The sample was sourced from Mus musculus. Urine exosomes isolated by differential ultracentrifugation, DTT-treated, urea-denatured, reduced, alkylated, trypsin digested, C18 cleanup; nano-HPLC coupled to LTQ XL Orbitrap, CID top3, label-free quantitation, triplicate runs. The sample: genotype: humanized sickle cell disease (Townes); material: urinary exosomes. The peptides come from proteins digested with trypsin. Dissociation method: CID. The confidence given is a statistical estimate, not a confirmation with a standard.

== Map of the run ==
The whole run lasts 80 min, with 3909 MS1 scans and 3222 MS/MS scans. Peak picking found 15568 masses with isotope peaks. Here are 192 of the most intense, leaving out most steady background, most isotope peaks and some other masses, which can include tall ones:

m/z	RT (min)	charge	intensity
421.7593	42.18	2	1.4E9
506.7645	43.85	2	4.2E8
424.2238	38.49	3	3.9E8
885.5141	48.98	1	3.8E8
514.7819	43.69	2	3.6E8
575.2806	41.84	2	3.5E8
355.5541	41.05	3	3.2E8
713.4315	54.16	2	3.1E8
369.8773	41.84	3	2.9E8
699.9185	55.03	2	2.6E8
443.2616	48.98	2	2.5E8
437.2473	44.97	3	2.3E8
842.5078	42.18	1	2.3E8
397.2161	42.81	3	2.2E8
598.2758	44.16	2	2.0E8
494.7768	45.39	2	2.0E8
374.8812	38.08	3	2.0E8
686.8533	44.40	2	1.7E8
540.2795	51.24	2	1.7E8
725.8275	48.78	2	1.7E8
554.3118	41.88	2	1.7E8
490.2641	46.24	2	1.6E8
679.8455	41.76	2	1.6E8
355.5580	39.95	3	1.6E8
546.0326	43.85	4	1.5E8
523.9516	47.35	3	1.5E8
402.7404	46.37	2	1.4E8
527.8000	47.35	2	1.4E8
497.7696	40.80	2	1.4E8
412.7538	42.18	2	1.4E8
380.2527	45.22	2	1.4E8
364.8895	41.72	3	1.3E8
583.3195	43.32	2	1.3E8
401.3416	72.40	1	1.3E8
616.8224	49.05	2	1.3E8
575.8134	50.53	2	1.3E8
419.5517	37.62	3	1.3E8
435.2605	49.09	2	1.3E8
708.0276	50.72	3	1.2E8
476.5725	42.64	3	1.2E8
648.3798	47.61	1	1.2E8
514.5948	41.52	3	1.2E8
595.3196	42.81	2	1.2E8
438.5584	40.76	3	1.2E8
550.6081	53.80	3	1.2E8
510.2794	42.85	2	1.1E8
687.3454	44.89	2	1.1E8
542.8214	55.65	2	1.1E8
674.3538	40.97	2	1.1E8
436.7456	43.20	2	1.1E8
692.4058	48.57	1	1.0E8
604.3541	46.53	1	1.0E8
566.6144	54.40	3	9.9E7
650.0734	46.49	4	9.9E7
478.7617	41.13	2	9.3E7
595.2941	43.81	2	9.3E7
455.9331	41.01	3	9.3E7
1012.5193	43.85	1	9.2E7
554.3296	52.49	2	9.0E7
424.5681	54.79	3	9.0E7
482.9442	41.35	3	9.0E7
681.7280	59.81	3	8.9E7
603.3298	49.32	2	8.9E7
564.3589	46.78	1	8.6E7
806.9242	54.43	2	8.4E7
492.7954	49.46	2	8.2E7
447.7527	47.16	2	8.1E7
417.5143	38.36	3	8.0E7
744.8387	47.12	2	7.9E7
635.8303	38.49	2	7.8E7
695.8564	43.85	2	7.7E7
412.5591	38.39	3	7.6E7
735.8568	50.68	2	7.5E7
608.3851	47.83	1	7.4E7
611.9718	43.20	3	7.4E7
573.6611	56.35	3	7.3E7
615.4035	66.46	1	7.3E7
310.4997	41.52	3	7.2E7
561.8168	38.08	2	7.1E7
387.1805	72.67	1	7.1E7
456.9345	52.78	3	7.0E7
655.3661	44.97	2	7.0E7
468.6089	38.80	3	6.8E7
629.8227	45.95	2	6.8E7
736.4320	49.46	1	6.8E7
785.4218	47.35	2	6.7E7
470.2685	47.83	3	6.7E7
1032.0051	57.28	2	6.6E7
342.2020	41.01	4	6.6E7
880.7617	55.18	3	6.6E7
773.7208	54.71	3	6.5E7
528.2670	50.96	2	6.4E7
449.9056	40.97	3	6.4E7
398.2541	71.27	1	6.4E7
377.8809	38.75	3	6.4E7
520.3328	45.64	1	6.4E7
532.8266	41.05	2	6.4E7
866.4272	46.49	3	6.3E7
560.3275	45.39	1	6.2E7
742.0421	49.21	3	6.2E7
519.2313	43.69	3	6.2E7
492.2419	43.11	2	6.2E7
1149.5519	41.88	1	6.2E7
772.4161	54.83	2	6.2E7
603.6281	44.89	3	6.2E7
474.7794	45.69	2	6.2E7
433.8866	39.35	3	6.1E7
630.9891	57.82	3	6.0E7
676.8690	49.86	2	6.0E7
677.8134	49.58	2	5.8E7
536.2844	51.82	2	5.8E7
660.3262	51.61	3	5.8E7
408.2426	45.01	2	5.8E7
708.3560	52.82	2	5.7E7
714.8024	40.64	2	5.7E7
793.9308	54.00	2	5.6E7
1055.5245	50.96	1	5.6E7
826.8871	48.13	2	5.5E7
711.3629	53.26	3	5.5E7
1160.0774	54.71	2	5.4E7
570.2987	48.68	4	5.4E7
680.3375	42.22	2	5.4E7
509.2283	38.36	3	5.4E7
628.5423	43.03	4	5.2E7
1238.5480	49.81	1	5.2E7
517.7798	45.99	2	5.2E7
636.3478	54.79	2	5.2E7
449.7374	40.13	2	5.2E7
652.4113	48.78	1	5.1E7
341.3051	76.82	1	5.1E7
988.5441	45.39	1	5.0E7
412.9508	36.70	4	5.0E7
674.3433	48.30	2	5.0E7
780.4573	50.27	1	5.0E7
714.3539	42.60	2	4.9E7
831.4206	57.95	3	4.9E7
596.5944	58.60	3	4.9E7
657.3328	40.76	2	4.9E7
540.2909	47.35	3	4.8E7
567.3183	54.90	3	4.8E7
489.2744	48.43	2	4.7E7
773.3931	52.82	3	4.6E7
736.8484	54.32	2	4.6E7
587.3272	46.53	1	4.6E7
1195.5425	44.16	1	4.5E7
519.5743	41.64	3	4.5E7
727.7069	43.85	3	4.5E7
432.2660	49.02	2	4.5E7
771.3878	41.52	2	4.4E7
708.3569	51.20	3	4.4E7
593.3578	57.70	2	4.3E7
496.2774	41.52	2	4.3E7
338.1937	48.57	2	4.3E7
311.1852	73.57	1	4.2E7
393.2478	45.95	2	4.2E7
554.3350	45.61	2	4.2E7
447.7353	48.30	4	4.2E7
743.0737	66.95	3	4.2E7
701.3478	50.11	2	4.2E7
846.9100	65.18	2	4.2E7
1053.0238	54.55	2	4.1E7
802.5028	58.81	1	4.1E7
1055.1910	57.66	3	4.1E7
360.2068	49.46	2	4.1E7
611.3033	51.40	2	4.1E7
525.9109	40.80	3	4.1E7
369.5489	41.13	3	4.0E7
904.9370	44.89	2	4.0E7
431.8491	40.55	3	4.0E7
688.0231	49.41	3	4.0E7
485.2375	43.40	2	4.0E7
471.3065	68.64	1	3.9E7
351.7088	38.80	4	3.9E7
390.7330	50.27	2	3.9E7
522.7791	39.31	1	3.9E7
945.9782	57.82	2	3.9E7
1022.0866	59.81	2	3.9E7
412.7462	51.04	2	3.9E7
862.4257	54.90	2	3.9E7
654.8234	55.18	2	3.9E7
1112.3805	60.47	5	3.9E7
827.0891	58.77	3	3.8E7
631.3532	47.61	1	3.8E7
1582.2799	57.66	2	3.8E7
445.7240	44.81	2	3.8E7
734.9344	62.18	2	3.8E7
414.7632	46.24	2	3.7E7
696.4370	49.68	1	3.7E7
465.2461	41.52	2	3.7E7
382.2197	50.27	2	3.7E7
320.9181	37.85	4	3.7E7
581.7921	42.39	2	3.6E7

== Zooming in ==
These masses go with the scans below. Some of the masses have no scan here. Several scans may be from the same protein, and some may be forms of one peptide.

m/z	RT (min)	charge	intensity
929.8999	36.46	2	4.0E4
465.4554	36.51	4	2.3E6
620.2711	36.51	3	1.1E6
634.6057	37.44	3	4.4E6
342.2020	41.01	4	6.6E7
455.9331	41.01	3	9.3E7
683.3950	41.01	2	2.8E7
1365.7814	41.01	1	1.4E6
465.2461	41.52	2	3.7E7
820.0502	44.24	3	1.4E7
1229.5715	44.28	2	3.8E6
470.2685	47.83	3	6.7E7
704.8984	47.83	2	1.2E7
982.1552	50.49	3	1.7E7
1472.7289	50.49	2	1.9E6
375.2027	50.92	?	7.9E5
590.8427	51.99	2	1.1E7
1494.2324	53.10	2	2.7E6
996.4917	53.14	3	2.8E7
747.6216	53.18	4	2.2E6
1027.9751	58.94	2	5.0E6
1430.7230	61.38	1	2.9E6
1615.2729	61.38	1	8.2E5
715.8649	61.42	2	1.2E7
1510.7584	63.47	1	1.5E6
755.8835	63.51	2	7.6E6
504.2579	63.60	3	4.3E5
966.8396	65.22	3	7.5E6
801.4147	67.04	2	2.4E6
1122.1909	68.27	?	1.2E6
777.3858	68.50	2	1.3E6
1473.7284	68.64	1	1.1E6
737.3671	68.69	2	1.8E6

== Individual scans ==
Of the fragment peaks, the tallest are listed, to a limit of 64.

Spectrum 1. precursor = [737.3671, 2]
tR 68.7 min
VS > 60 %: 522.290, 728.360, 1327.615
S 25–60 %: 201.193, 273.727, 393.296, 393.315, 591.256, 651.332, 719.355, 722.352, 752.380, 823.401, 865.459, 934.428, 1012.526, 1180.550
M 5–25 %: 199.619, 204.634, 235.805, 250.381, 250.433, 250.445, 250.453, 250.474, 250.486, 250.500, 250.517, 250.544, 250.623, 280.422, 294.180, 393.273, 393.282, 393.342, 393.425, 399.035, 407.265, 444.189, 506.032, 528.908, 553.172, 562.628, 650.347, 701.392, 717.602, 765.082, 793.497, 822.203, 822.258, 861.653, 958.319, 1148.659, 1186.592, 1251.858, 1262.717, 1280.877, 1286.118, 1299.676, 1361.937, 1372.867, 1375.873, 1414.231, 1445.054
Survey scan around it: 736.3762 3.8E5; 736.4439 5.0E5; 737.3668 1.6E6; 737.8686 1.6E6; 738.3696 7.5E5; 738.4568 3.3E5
Best candidate: [+43.0058]-MLSSFLTEDLFK (confidence 0.90)
Assigned peaks:
294.18	y2
407.27	y3
522.29	y4
651.33	y5
752.38	y6
865.46	y7
1012.53	y8
1186.59	y10
1299.68	y11
650.35	y11++
722.35	b6
823.40	b7
1180.55	b10
1327.62	b11
444.19	b4-H2O
591.26	b5-H2O
934.43	b8-H2O
728.36	precursor-H2O++

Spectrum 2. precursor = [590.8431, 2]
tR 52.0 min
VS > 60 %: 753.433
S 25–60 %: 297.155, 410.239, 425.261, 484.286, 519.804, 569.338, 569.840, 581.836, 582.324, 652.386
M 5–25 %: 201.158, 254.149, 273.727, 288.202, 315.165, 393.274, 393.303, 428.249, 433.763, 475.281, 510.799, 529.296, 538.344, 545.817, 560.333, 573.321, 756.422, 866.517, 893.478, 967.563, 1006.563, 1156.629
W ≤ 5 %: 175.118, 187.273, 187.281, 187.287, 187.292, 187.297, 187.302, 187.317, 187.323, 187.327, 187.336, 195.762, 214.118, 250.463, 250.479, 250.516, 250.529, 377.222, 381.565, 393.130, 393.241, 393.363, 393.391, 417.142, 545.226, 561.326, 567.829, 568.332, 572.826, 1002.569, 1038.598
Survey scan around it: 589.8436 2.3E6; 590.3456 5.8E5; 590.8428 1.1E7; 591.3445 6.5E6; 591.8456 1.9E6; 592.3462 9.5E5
Best candidate: [+43.0058]-VATITNIHLR (confidence 0.90)
Assigned peaks:
175.12	y1
288.20	y2
425.26	y3
538.34	y4
652.39	y5
753.43	y6
377.22	y6++
866.52	y7
433.76	y7++
967.56	y8
484.29	y8++
1038.60	y9
519.80	y9++
214.12	b2
315.17	b3
428.25	b4
529.30	b5
756.42	b7
893.48	b8
1006.56	b9
475.28	y8-H2O++
510.80	y9-H2O++
297.16	b3-H2O
410.24	b4-H2O
581.84	precursor-H2O++
582.32	precursor-NH3++

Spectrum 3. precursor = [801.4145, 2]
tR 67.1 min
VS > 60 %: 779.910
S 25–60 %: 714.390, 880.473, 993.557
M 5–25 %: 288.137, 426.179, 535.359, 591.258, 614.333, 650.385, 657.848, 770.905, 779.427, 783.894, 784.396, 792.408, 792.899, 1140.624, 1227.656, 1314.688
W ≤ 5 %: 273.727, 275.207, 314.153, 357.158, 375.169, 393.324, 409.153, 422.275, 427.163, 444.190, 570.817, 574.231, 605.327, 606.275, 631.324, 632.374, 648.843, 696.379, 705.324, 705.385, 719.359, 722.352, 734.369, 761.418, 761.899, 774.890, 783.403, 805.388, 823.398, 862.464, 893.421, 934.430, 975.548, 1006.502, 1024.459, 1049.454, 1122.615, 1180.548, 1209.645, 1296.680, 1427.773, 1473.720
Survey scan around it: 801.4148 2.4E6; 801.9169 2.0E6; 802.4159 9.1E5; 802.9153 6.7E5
Against scan 1, the neutral mass is about 128.09 Da heavier. The peaks in common include that scan's b6, b7 and b10. Shifted by that mass: that scan's y2 to 422.28 (y3 here), y3 to 535.36 (y4 here), y4 to 650.39 (y5 here), y5 to 779.43 (y6 here), y6 to 880.47 (y7 here).
Best candidate: [+43.0058]-MLSSFLTEDLFKK (confidence 0.90)
Assigned peaks:
275.21	y2
422.28	y3
535.36	y4
650.39	y5
779.43	y6
880.47	y7
993.56	y8
1140.62	y9
570.82	y9++
1227.66	y10
614.33	y10++
1314.69	y11
657.85	y11++
1427.77	y12
714.39	y12++
288.14	b2
375.17	b3
722.35	b6
823.40	b7
1180.55	b10
632.37	y5-H2O
761.42	y6-H2O
862.46	y7-H2O
975.55	y8-H2O
1122.62	y9-H2O
1209.65	y10-H2O
605.33	y10-H2O++
1296.68	y11-H2O
648.84	y11-H2O++
705.39	y12-H2O++
357.16	b3-H2O
444.19	b4-H2O
591.26	b5-H2O
805.39	b7-H2O
934.43	b8-H2O
1049.45	b9-H2O
719.36	b12-H2O++
792.41	precursor-H2O++
792.90	precursor-NH3++

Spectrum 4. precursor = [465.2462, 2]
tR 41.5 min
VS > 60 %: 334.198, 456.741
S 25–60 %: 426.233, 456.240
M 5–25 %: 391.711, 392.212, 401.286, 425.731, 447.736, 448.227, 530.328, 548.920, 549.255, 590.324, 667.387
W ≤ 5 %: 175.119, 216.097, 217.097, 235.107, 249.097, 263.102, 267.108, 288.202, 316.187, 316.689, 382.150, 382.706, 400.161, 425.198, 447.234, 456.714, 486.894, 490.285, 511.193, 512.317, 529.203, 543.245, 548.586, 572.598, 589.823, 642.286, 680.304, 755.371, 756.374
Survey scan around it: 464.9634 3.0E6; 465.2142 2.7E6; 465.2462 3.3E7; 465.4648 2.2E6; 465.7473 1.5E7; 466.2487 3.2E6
Best candidate: FDHELIR (confidence 0.60); or FDHLEIR (confidence 0.10); or anything else (confidence 0.30)
Assigned peaks for the leading candidate:
175.12	y1
288.20	y2
401.29	y3
530.33	y4
667.39	y5
334.20	y5++
391.71	y6++
263.10	b2
400.16	b3
529.20	b4
642.29	b5
755.37	b6
512.32	y4-H2O
382.71	y6-H2O++
382.15	b3-H2O
511.19	b4-H2O
235.11	a2
456.24	precursor-H2O++
249.10	int HE-H2O
267.11	int HE

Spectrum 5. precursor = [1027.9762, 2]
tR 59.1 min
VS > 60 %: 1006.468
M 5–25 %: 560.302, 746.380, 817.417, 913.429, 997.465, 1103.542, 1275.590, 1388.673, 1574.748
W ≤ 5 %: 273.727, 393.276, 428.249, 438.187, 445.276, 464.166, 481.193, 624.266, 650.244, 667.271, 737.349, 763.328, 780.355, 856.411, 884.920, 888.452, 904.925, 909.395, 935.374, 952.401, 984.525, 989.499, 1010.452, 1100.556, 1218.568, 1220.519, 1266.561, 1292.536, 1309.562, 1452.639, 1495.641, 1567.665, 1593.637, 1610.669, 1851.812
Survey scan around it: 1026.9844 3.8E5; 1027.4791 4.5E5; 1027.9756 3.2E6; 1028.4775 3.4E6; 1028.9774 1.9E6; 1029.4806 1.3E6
Best candidate: [+43.0058]-WGGHWLGDNTAAWDQLGK (confidence 0.70); or anything else (confidence 0.30)
Assigned peaks:
445.28	y4
560.30	y5
746.38	y6
817.42	y7
888.45	y8
989.50	y9
1103.54	y10
1218.57	y11
1275.59	y12
1388.67	y13
1574.75	y14
856.41	y15++
884.92	y16++
913.43	y17++
481.19	b4
667.27	b5
780.36	b6
952.40	b8
1309.56	b12
1495.64	b13
1610.67	b14
1851.81	b16
428.25	y4-NH3
904.93	y17-NH3++
1220.52	b11-H2O
1292.54	b12-NH3
1593.64	b14-NH3
438.19	int GGHW

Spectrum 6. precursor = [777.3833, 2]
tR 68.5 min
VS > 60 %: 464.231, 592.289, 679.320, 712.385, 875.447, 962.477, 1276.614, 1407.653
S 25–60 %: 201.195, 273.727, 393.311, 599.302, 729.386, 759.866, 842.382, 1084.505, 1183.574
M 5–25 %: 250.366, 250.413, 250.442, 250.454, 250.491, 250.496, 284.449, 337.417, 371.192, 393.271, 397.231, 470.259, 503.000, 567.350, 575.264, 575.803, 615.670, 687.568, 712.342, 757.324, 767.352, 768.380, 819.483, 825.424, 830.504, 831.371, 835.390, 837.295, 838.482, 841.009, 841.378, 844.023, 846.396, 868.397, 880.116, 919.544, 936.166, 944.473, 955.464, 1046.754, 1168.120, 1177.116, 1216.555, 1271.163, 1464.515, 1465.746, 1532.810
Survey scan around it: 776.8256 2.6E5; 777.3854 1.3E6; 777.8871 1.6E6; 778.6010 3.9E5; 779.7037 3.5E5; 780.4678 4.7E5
Best candidate: [+43.0058]-DLVVELYSQWMK (confidence 0.85); or anything else (confidence 0.15)
Assigned peaks:
464.23	y3
592.29	y4
679.32	y5
842.38	y6
955.46	y7
1084.51	y8
1183.57	y9
371.19	b3
470.26	b4
599.30	b5
712.39	b6
875.45	b7
962.48	b8
1276.61	b10
1407.65	b11
575.26	y4-NH3
944.47	b8-H2O
768.38	precursor-H2O++

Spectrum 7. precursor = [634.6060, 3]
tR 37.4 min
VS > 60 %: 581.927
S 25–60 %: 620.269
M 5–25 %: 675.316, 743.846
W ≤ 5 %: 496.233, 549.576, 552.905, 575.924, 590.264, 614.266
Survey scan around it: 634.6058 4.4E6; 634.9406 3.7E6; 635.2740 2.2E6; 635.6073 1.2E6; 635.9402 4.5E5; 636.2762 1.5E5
Best candidate: [+43.0058]-DPC[+57.0215]HGITC[+57.0215]RPQETC[+57.0215]K (confidence 0.35); or anything else (confidence 0.65)
Assigned peaks:
590.26	y9++
675.32	y11++
743.85	y12++
496.23	y12+++
549.58	y13+++
581.93	y14+++

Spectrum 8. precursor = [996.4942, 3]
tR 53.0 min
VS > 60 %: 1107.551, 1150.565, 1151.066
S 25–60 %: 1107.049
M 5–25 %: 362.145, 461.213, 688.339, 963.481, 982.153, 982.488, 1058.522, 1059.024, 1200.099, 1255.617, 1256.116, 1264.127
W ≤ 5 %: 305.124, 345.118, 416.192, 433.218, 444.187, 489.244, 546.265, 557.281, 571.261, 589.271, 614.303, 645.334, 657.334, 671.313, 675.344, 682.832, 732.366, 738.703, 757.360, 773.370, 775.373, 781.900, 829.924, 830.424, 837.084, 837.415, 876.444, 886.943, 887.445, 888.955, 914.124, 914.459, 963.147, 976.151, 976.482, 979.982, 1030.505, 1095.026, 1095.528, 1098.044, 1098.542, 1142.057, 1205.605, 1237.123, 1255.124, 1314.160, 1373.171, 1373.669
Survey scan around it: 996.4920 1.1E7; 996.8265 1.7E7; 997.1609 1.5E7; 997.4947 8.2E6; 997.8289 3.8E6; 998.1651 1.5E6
Best candidate: [+43.0058]-GFGGVQVSPPNENVVVHNPSRPWWER (confidence 0.85); or anything else (confidence 0.15)
Assigned peaks:
773.37	y5
557.28	y8++
614.30	y9++
682.83	y10++
732.37	y11++
781.90	y12++
1058.52	y17++
1107.05	y18++
1150.57	y19++
1200.10	y20++
1264.13	y21++
914.12	y24+++
963.15	y25+++
305.12	b3
362.15	b4
461.21	b5
589.27	b6
688.34	b7
775.37	b8
1098.04	y18-H2O++
1098.54	y18-NH3++
1142.06	y19-NH3++
1255.12	y21-H2O++
1255.62	y21-NH3++
571.26	b6-H2O
671.31	b7-NH3
757.36	b8-H2O
433.22	a5
914.46	y24+++ iso1
963.48	y25+++ iso1
1059.02	y17++ iso1
1107.55	y18++ iso1
1151.07	y19++ iso1
1256.12	y21-NH3++ iso1

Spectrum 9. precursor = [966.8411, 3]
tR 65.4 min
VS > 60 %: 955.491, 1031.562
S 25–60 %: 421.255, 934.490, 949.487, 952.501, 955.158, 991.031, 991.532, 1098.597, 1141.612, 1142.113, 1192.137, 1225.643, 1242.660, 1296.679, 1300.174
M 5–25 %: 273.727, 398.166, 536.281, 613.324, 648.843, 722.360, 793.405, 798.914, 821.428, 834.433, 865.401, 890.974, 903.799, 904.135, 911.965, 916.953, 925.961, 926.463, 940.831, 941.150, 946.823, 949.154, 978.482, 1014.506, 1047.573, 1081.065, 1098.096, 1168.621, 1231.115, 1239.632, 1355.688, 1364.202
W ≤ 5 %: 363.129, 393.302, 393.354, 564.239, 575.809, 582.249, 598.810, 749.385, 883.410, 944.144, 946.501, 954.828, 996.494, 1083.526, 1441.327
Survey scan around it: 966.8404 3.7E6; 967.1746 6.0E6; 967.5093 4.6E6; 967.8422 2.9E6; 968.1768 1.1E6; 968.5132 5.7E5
Best candidate: [+43.0058]-KQDTTSTIISIASNVAGHPLVWDFVR (confidence 0.70); or K[+43.0058]QDTTSTIISIASNVAGHPLVWDFVR (confidence 0.20)
Assigned peaks for the leading candidate:
421.26	y3
536.28	y4
722.36	y5
821.43	y6
1031.56	y8
1168.62	y9
1225.64	y10
613.32	y10++
1296.68	y11
648.84	y11++
798.91	y14++
834.43	y15++
890.97	y16++
991.03	y18++
1047.57	y19++
1098.10	y20++
1141.61	y21++
1192.14	y22++
1242.66	y23++
1300.17	y24++
1364.20	y25++
1239.63	b23++
575.81	y9-H2O++
1355.69	y25-NH3++
398.17	b3-NH3
1014.51	b9-NH3
793.41	b15-NH3++
925.96	b18-NH3++
1231.12	b23-NH3++
926.46	b18-NH3++ iso1
991.53	y18++ iso1
1098.60	y20++ iso1
1142.11	y21++ iso1

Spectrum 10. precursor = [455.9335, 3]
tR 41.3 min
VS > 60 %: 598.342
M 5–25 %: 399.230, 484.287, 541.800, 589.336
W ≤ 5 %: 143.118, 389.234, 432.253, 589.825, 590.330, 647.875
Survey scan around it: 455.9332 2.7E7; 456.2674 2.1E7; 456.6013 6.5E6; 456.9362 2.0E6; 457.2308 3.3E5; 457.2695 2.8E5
Best candidate: AVLDKLHNLNTK (confidence 0.90)
Assigned peaks:
484.29	y8++
541.80	y9++
598.34	y10++
399.23	y10+++
647.88	y11++
432.25	y11+++
389.23	b7++
589.83	y10-NH3++
143.12	a2
590.33	y10-NH3++ iso1

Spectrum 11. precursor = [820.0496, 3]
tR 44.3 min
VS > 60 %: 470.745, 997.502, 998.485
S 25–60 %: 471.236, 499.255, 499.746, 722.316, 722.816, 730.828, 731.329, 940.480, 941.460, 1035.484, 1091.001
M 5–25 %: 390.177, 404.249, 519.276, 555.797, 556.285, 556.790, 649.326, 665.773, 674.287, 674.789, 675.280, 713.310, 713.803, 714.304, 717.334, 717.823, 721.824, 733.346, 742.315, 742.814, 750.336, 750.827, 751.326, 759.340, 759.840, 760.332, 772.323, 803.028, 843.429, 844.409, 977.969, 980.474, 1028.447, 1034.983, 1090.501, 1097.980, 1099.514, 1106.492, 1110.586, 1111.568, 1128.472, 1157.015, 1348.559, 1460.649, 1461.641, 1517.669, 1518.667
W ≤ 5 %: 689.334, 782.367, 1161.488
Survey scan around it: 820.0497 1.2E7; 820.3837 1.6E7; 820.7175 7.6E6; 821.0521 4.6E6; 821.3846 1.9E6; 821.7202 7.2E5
Best candidate: NFQNGKDQNDWIGPPNNN[+0.9840]GVTK (confidence 0.85); or anything else (confidence 0.15)
Assigned peaks:
404.25	y4
519.28	y5
844.41	y8
941.46	y9
471.24	y9++
998.49	y10
499.75	y10++
1111.57	y11
556.29	y11++
649.33	y12++
977.97	y18++
1034.98	y19++
390.18	b3
689.33	b6
1161.49	b10
674.29	b11++
1460.65	b12
730.83	b12++
1517.67	b13
759.34	b13++
980.47	y10-H2O
1090.50	y20-NH3++
1028.45	b9-H2O
665.77	b11-NH3++
721.82	b12-H2O++
722.32	b12-NH3++
750.34	b13-H2O++
750.83	b13-NH3++
674.79	b11++ iso1
722.82	b12-NH3++ iso1
731.33	b12++ iso1
751.33	b13-NH3++ iso1
759.84	b13++ iso1
1091.00	y20-NH3++ iso1
1518.67	b13 iso1

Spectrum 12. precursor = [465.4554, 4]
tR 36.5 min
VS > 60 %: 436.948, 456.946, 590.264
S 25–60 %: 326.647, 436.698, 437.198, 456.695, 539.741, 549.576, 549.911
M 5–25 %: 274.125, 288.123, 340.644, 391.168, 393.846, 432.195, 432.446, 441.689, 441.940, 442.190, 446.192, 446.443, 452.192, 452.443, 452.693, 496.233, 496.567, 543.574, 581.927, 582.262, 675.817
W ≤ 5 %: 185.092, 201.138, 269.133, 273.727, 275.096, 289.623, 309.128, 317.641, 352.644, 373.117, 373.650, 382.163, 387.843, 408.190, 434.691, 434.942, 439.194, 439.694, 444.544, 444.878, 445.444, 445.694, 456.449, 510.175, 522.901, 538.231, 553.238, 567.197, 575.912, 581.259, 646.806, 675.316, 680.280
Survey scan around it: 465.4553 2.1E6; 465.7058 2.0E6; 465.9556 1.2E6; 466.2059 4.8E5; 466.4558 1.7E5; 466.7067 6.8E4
Best candidate: DPC[+57.0215]HGITC[+57.0215]RPQETC[+57.0215]K (confidence 0.99)
Assigned peaks:
408.19	y3
539.74	y8++
590.26	y9++
393.85	y9+++
646.81	y10++
675.32	y11++
496.23	y12+++
549.58	y13+++
581.93	y14+++
436.70	y14++++
373.12	b3
510.18	b4
567.20	b5
680.28	b6
340.64	b6++
391.17	b7++
581.26	y9-H2O++
275.10	b5-H2O++
382.16	b7-H2O++
185.09	a2
436.95	y14++++ iso1
437.20	y14++++ iso2
496.57	y12+++ iso1
549.91	y13+++ iso1
675.82	y11++ iso1

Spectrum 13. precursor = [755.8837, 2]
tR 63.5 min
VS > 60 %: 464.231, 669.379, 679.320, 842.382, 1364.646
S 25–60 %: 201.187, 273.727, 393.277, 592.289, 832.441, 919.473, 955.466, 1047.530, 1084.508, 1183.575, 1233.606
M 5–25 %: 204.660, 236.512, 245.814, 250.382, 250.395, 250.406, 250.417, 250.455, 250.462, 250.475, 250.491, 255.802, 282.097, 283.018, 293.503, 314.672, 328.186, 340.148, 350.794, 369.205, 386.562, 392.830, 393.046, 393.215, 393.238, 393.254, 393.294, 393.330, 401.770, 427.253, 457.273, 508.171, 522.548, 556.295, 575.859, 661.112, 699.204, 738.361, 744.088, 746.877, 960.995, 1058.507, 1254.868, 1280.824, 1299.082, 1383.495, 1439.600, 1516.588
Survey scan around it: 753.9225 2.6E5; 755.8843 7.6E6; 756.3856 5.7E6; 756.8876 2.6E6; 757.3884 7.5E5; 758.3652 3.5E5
Against scan 6, this peptide measures about 43.00 Da lighter. Recurring here: that scan's y3, y4, y5, y6, y7, y8 and y9. Moved by the same mass: that scan's b3 to 328.19, b4 to 427.25, b5 to 556.30, b6 to 669.38, b7 to 832.44.
Best candidate: DLVVELYSQWMK (confidence 0.99)
Assigned peaks:
464.23	y3
592.29	y4
679.32	y5
842.38	y6
955.47	y7
1084.51	y8
1183.58	y9
328.19	b3
427.25	b4
556.30	b5
669.38	b6
832.44	b7
919.47	b8
1047.53	b9
1233.61	b10
1364.65	b11
746.88	precursor-H2O++

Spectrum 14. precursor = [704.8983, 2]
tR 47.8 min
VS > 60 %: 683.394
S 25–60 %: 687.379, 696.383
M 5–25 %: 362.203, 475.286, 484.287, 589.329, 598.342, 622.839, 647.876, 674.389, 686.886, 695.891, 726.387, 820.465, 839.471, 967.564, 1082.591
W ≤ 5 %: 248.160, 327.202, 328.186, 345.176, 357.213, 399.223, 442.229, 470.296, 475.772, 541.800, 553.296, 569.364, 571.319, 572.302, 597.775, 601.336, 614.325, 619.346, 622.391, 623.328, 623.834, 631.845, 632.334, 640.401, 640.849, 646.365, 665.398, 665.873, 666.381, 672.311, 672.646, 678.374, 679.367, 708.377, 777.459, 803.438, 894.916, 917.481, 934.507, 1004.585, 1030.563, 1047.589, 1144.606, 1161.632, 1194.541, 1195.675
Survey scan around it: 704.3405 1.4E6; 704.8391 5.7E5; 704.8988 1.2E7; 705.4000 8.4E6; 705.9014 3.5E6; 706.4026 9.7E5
Compared with scan 10, the neutral mass is about 43.00 Da heavier. Recurring here: scan 10's y8++, y9++, y10++ and y11++.
Best candidate: [+43.0058]-AVLDKLHNLNTK (confidence 0.90)
Assigned peaks:
248.16	y2
362.20	y3
475.29	y4
589.33	y5
726.39	y6
839.47	y7
967.56	y8
484.29	y8++
1082.59	y9
541.80	y9++
1195.68	y10
598.34	y10++
647.88	y11++
327.20	b3
442.23	b4
820.47	b7
934.51	b8
1047.59	b9
1161.63	b10
631.85	b11++
345.18	y3-NH3
571.32	y5-H2O
572.30	y5-NH3
708.38	y6-H2O
475.77	y8-NH3++
553.30	b5-NH3
665.40	b6-H2O
666.38	b6-NH3
803.44	b7-NH3
917.48	b8-NH3
1030.56	b9-NH3
1144.61	b10-NH3
622.84	b11-H2O++
623.33	b11-NH3++
695.89	precursor-H2O++
696.38	precursor-NH3++
328.19	int VLD
357.21	int LDK
470.30	int LDKL
623.83	b11-NH3++ iso1

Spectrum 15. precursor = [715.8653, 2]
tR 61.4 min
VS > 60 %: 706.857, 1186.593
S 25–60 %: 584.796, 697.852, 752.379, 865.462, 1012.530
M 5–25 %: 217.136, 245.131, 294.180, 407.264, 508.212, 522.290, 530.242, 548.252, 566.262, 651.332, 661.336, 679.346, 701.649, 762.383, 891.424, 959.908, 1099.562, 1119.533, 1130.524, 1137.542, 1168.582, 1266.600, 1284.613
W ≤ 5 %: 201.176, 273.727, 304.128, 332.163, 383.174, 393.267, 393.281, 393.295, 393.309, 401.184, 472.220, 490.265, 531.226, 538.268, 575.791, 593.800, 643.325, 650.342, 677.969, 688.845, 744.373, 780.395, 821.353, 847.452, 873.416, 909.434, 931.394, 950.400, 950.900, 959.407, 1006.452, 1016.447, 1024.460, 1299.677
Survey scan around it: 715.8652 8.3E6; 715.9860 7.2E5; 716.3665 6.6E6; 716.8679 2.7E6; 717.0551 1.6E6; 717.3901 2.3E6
Relative to scan 1, the neutral mass is about 43.00 Da lighter. Shared peaks include that scan's y4, y5, y6, y7, y8, y10, y11 and y11++. Moved by the same mass: that scan's b6 to 679.35, b7 to 780.40, b10 to 1137.54, b11 to 1284.61.
Best candidate: MLSSFLTEDLFK (confidence 0.99)
Assigned peaks:
294.18	y2
407.26	y3
522.29	y4
651.33	y5
752.38	y6
865.46	y7
1012.53	y8
1099.56	y9
1186.59	y10
593.80	y10++
1299.68	y11
650.34	y11++
245.13	b2
332.16	b3
566.26	b5
679.35	b6
780.40	b7
909.43	b8
1024.46	b9
1137.54	b10
1284.61	b11
847.45	y7-H2O
1168.58	y10-H2O
584.80	y10-H2O++
401.18	b4-H2O
548.25	b5-H2O
661.34	b6-H2O
762.38	b7-H2O
891.42	b8-H2O
1006.45	b9-H2O
1119.53	b10-H2O
1266.60	b11-H2O
217.14	a2
538.27	a5
706.86	precursor-H2O++

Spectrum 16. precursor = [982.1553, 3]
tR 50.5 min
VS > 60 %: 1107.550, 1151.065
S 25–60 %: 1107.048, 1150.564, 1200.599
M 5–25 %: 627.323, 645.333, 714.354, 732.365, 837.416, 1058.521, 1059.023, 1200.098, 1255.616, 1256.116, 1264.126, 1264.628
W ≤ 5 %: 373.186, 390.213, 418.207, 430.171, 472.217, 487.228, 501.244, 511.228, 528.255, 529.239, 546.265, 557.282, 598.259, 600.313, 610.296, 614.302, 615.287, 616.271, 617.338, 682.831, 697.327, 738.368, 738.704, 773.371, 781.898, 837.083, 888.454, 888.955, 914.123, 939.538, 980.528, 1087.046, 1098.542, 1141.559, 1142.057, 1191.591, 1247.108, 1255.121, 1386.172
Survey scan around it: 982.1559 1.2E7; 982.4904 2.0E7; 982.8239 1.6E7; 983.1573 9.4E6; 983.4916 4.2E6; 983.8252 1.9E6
Against scan 8, the neutral mass is about 43.02 Da lighter. Recurring here: scan 8's y10++, y12++, y17++, y18++, y19++, y20++, y21++ and y24+++. Shifted by that mass: scan 8's b5 to 418.21, b6 to 546.27, b7 to 645.33, b8 to 732.37.
Best candidate: GFGGVQVSPPNENVVVHNPSRPWWER (confidence 0.90)
Assigned peaks:
773.37	y5
557.28	y8++
614.30	y9++
682.83	y10++
781.90	y12++
888.45	y14++
1058.52	y17++
1107.05	y18++
1150.56	y19++
1200.10	y20++
1264.13	y21++
914.12	y24+++
418.21	b5
546.27	b6
645.33	b7
732.37	b8
1098.54	y18-NH3++
1141.56	y19-H2O++
1142.06	y19-NH3++
1191.59	y20-NH3++
1255.12	y21-H2O++
1255.62	y21-NH3++
528.26	b6-H2O
529.24	b6-NH3
627.32	b7-H2O
714.35	b8-H2O
390.21	a5
617.34	a7
888.96	y14++ iso1
1059.02	y17++ iso1
1107.55	y18++ iso1
1151.07	y19++ iso1
1200.60	y20++ iso1
1256.12	y21-NH3++ iso1
1264.63	y21++ iso1

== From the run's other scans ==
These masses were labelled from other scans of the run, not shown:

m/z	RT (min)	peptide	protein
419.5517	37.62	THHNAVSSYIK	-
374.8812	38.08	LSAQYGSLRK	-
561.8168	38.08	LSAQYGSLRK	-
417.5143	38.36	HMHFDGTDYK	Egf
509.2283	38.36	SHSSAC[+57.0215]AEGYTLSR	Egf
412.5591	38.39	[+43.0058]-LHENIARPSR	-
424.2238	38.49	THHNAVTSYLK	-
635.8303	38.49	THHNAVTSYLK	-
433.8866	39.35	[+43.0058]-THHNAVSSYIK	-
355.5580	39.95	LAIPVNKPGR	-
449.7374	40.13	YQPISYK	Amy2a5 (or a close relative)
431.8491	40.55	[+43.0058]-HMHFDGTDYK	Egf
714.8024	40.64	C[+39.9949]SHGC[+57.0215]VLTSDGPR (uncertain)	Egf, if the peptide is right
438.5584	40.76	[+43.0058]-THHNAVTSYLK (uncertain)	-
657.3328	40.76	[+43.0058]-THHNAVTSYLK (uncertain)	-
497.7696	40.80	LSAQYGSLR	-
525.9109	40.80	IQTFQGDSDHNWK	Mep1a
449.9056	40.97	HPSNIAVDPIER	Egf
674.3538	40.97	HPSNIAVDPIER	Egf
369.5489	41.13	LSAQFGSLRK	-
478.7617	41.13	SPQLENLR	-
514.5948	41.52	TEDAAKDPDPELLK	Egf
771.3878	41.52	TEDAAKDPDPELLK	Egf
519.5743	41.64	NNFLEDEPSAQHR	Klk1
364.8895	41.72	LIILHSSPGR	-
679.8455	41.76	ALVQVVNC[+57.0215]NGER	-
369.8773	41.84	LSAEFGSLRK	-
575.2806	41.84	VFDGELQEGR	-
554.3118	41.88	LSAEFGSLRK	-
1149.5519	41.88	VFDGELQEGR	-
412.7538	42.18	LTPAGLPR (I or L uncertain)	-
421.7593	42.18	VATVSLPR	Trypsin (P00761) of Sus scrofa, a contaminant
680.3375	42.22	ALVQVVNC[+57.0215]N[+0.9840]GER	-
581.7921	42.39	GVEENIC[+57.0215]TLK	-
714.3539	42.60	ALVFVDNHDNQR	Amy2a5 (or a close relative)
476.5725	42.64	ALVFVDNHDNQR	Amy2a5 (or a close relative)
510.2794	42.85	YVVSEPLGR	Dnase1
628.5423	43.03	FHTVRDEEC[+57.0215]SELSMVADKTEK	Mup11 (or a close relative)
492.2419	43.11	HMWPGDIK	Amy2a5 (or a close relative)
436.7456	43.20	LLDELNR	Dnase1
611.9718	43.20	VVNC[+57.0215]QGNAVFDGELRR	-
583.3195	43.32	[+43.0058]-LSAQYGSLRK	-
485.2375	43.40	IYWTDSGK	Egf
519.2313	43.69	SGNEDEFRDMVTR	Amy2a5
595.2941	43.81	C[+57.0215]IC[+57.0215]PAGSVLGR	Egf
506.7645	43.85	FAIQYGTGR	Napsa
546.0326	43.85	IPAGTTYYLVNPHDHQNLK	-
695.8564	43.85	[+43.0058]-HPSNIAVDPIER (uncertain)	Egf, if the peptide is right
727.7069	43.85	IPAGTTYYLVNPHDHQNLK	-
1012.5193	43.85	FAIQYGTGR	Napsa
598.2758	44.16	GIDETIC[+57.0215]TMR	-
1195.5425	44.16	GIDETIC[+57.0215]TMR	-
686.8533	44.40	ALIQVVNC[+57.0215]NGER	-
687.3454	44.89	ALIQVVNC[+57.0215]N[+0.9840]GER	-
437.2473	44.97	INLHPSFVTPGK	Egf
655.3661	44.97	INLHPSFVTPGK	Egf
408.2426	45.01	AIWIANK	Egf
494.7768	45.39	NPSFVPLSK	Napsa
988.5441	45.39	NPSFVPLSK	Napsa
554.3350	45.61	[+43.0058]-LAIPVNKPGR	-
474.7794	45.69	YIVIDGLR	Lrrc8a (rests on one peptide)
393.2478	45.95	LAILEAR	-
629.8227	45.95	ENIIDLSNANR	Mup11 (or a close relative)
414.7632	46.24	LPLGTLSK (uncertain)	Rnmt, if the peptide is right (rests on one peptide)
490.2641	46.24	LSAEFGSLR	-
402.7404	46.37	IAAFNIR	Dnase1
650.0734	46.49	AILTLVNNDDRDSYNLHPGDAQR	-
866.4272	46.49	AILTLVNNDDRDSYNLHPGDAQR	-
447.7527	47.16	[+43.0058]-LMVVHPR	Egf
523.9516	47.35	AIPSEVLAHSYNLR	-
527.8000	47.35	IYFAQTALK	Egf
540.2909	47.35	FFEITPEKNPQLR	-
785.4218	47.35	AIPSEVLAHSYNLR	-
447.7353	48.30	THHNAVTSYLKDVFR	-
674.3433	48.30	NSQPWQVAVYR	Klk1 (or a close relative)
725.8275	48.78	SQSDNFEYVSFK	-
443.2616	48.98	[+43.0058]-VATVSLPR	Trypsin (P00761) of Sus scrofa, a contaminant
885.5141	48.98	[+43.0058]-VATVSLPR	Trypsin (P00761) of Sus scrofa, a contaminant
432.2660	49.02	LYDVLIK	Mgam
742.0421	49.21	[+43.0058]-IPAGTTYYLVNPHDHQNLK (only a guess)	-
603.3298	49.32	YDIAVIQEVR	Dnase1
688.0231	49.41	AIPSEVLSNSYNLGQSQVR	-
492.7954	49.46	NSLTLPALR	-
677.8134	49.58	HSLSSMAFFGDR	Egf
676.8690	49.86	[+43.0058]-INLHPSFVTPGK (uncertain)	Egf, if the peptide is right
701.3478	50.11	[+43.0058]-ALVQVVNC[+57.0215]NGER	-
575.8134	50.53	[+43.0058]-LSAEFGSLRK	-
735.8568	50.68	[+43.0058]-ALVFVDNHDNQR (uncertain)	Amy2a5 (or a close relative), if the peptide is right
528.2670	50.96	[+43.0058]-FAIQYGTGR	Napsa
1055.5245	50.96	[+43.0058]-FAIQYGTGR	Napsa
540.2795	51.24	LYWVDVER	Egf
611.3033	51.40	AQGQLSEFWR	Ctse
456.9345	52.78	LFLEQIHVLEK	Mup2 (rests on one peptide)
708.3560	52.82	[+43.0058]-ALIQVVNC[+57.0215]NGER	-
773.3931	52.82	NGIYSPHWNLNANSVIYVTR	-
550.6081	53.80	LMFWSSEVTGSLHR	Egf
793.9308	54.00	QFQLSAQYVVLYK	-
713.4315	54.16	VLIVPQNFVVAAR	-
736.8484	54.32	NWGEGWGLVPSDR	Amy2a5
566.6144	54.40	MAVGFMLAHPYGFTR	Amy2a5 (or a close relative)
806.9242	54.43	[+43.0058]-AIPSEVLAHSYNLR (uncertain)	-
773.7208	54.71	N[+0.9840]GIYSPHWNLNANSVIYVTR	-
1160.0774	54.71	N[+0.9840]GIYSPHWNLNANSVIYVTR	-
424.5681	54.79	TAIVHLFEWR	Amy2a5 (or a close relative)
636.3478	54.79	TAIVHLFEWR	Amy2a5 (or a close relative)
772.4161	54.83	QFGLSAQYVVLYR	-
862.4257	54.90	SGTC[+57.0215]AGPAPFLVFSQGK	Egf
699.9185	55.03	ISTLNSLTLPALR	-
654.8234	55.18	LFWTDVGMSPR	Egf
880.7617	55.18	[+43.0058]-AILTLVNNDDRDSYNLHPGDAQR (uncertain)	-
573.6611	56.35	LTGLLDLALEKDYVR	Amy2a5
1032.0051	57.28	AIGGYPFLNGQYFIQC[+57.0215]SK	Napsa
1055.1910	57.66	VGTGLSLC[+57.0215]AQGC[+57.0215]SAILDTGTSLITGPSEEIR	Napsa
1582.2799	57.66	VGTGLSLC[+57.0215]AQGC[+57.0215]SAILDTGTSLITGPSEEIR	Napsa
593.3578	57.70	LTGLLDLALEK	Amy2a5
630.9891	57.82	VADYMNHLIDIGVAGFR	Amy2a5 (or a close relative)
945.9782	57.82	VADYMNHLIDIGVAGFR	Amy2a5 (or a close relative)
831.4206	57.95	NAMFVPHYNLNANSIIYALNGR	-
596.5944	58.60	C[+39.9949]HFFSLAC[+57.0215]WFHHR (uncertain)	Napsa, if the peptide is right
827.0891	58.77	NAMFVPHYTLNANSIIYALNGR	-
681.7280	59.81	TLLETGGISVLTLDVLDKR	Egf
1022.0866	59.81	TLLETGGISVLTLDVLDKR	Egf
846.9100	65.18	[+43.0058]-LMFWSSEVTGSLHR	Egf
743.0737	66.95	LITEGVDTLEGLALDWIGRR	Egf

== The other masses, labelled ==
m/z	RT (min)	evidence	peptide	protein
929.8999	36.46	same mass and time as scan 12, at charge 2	DPC[+57.0215]HGITC[+57.0215]RPQETC[+57.0215]K	Fcgbp
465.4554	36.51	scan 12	DPC[+57.0215]HGITC[+57.0215]RPQETC[+57.0215]K	Fcgbp
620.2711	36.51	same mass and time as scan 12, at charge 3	DPC[+57.0215]HGITC[+57.0215]RPQETC[+57.0215]K	Fcgbp
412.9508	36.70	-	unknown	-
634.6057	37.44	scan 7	[+43.0058]-DPC[+57.0215]HGITC[+57.0215]RPQETC[+57.0215]K (only a guess)	Fcgbp, if the peptide is right
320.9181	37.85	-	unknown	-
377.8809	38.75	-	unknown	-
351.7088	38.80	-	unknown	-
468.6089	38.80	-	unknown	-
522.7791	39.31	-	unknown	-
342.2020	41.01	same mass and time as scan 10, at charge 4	AVLDKLHNLNTK	Amy2a5
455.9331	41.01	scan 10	AVLDKLHNLNTK	Amy2a5
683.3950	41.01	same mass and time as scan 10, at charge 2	AVLDKLHNLNTK	Amy2a5
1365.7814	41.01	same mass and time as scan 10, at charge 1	AVLDKLHNLNTK	Amy2a5
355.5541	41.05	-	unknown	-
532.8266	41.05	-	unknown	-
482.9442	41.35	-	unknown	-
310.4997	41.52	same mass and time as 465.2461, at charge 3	FDHELIR (uncertain)	-
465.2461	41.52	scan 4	FDHELIR (uncertain)	-
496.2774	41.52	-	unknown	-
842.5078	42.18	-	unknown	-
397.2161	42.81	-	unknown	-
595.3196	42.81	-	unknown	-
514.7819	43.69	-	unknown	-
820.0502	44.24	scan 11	NFQNGKDQNDWIGPPNNN[+0.9840]GVTK	Amy2a5
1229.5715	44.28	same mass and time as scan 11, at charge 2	NFQNGKDQNDWIGPPNNN[+0.9840]GVTK	Amy2a5
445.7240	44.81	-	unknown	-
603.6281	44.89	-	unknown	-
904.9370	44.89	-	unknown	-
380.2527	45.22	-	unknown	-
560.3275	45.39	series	probably a PEG-type polymer or detergent, in a series with steps of C2H4O	-
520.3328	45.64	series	probably a PEG-type polymer or detergent, in a series with steps of C2H4O	-
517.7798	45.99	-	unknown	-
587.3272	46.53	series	probably a PEG-type polymer or detergent, in a series with steps of C2H4O	-
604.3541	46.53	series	probably a PEG-type polymer or detergent, in a series with steps of C2H4O	-
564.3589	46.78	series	probably a PEG-type polymer or detergent, in a series with steps of C2H4O	-
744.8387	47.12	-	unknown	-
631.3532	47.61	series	probably a PEG-type polymer or detergent, in a series with steps of C2H4O	-
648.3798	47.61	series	probably a PEG-type polymer or detergent, in a series with steps of C2H4O	-
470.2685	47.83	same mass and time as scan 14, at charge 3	[+43.0058]-AVLDKLHNLNTK	Amy2a5
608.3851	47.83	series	probably a PEG-type polymer or detergent, in a series with steps of C2H4O	-
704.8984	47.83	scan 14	[+43.0058]-AVLDKLHNLNTK	Amy2a5
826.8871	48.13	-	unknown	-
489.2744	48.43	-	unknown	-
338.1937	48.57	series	probably a PEG-type polymer or detergent, in a series with steps of C2H4O	-
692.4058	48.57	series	probably a PEG-type polymer or detergent, in a series with steps of C2H4O	-
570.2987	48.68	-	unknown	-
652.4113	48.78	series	probably a PEG-type polymer or detergent, in a series with steps of C2H4O	-
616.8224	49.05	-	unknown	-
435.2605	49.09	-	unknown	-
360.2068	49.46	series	probably a PEG-type polymer or detergent, in a series with steps of C2H4O	-
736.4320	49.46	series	probably a PEG-type polymer or detergent, in a series with steps of C2H4O	-
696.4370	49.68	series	probably a PEG-type polymer or detergent, in a series with steps of C2H4O	-
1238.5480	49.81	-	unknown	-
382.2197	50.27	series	probably a PEG-type polymer or detergent, in a series with steps of C2H4O	-
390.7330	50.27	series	probably a PEG-type polymer or detergent, in a series with steps of C2H4O	-
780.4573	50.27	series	probably a PEG-type polymer or detergent, in a series with steps of C2H4O	-
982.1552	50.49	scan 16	GFGGVQVSPPNENVVVHNPSRPWWER	Amy2a5
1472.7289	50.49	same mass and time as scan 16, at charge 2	GFGGVQVSPPNENVVVHNPSRPWWER	Amy2a5
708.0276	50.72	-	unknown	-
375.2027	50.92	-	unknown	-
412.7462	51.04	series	probably a PEG-type polymer or detergent, in a series with steps of C2H4O	-
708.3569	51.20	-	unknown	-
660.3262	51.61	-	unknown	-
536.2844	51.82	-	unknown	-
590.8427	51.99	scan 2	[+43.0058]-VATITNIHLR	Mgam
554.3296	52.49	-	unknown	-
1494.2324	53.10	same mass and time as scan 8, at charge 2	[+43.0058]-GFGGVQVSPPNENVVVHNPSRPWWER	Amy2a5
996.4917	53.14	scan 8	[+43.0058]-GFGGVQVSPPNENVVVHNPSRPWWER	Amy2a5
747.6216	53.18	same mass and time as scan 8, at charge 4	[+43.0058]-GFGGVQVSPPNENVVVHNPSRPWWER	Amy2a5
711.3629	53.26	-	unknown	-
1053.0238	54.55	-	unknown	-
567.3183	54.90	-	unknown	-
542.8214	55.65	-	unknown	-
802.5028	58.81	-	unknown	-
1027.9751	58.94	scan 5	[+43.0058]-WGGHWLGDNTAAWDQLGK (uncertain)	Mgam, if the peptide is right
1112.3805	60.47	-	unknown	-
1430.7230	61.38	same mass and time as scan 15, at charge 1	MLSSFLTEDLFK	Anpep
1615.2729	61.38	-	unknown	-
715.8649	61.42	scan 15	MLSSFLTEDLFK	Anpep
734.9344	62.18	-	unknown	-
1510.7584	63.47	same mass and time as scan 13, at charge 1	DLVVELYSQWMK	Anpep
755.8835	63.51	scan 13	DLVVELYSQWMK	Anpep
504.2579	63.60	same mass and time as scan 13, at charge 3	DLVVELYSQWMK	Anpep
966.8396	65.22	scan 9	[+43.0058]-KQDTTSTIISIASNVAGHPLVWDFVR (site uncertain)	Anpep
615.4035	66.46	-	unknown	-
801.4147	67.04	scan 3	[+43.0058]-MLSSFLTEDLFKK	Anpep
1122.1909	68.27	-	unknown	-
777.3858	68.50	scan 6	[+43.0058]-DLVVELYSQWMK	Anpep
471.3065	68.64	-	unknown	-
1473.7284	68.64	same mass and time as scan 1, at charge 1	[+43.0058]-MLSSFLTEDLFK	Anpep
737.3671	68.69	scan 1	[+43.0058]-MLSSFLTEDLFK	Anpep
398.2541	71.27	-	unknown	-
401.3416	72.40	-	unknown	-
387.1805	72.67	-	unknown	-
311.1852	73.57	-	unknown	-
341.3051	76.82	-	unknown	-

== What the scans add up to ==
- Scans 1, 3, 6, 9, 13 and 15: 4 peptides of Aminopeptidase N (Anpep, P97449). These scans cover residues 485-497, 769-780 and 855-880 of its 966 residues.
- Scans 8, 10, 11, 14 and 16: 3 peptides of Pancreatic alpha-amylase 2a5 (Amy2a5, P00688). These scans cover residues 51-76, 221-232 and 359-380 of its 508 residues.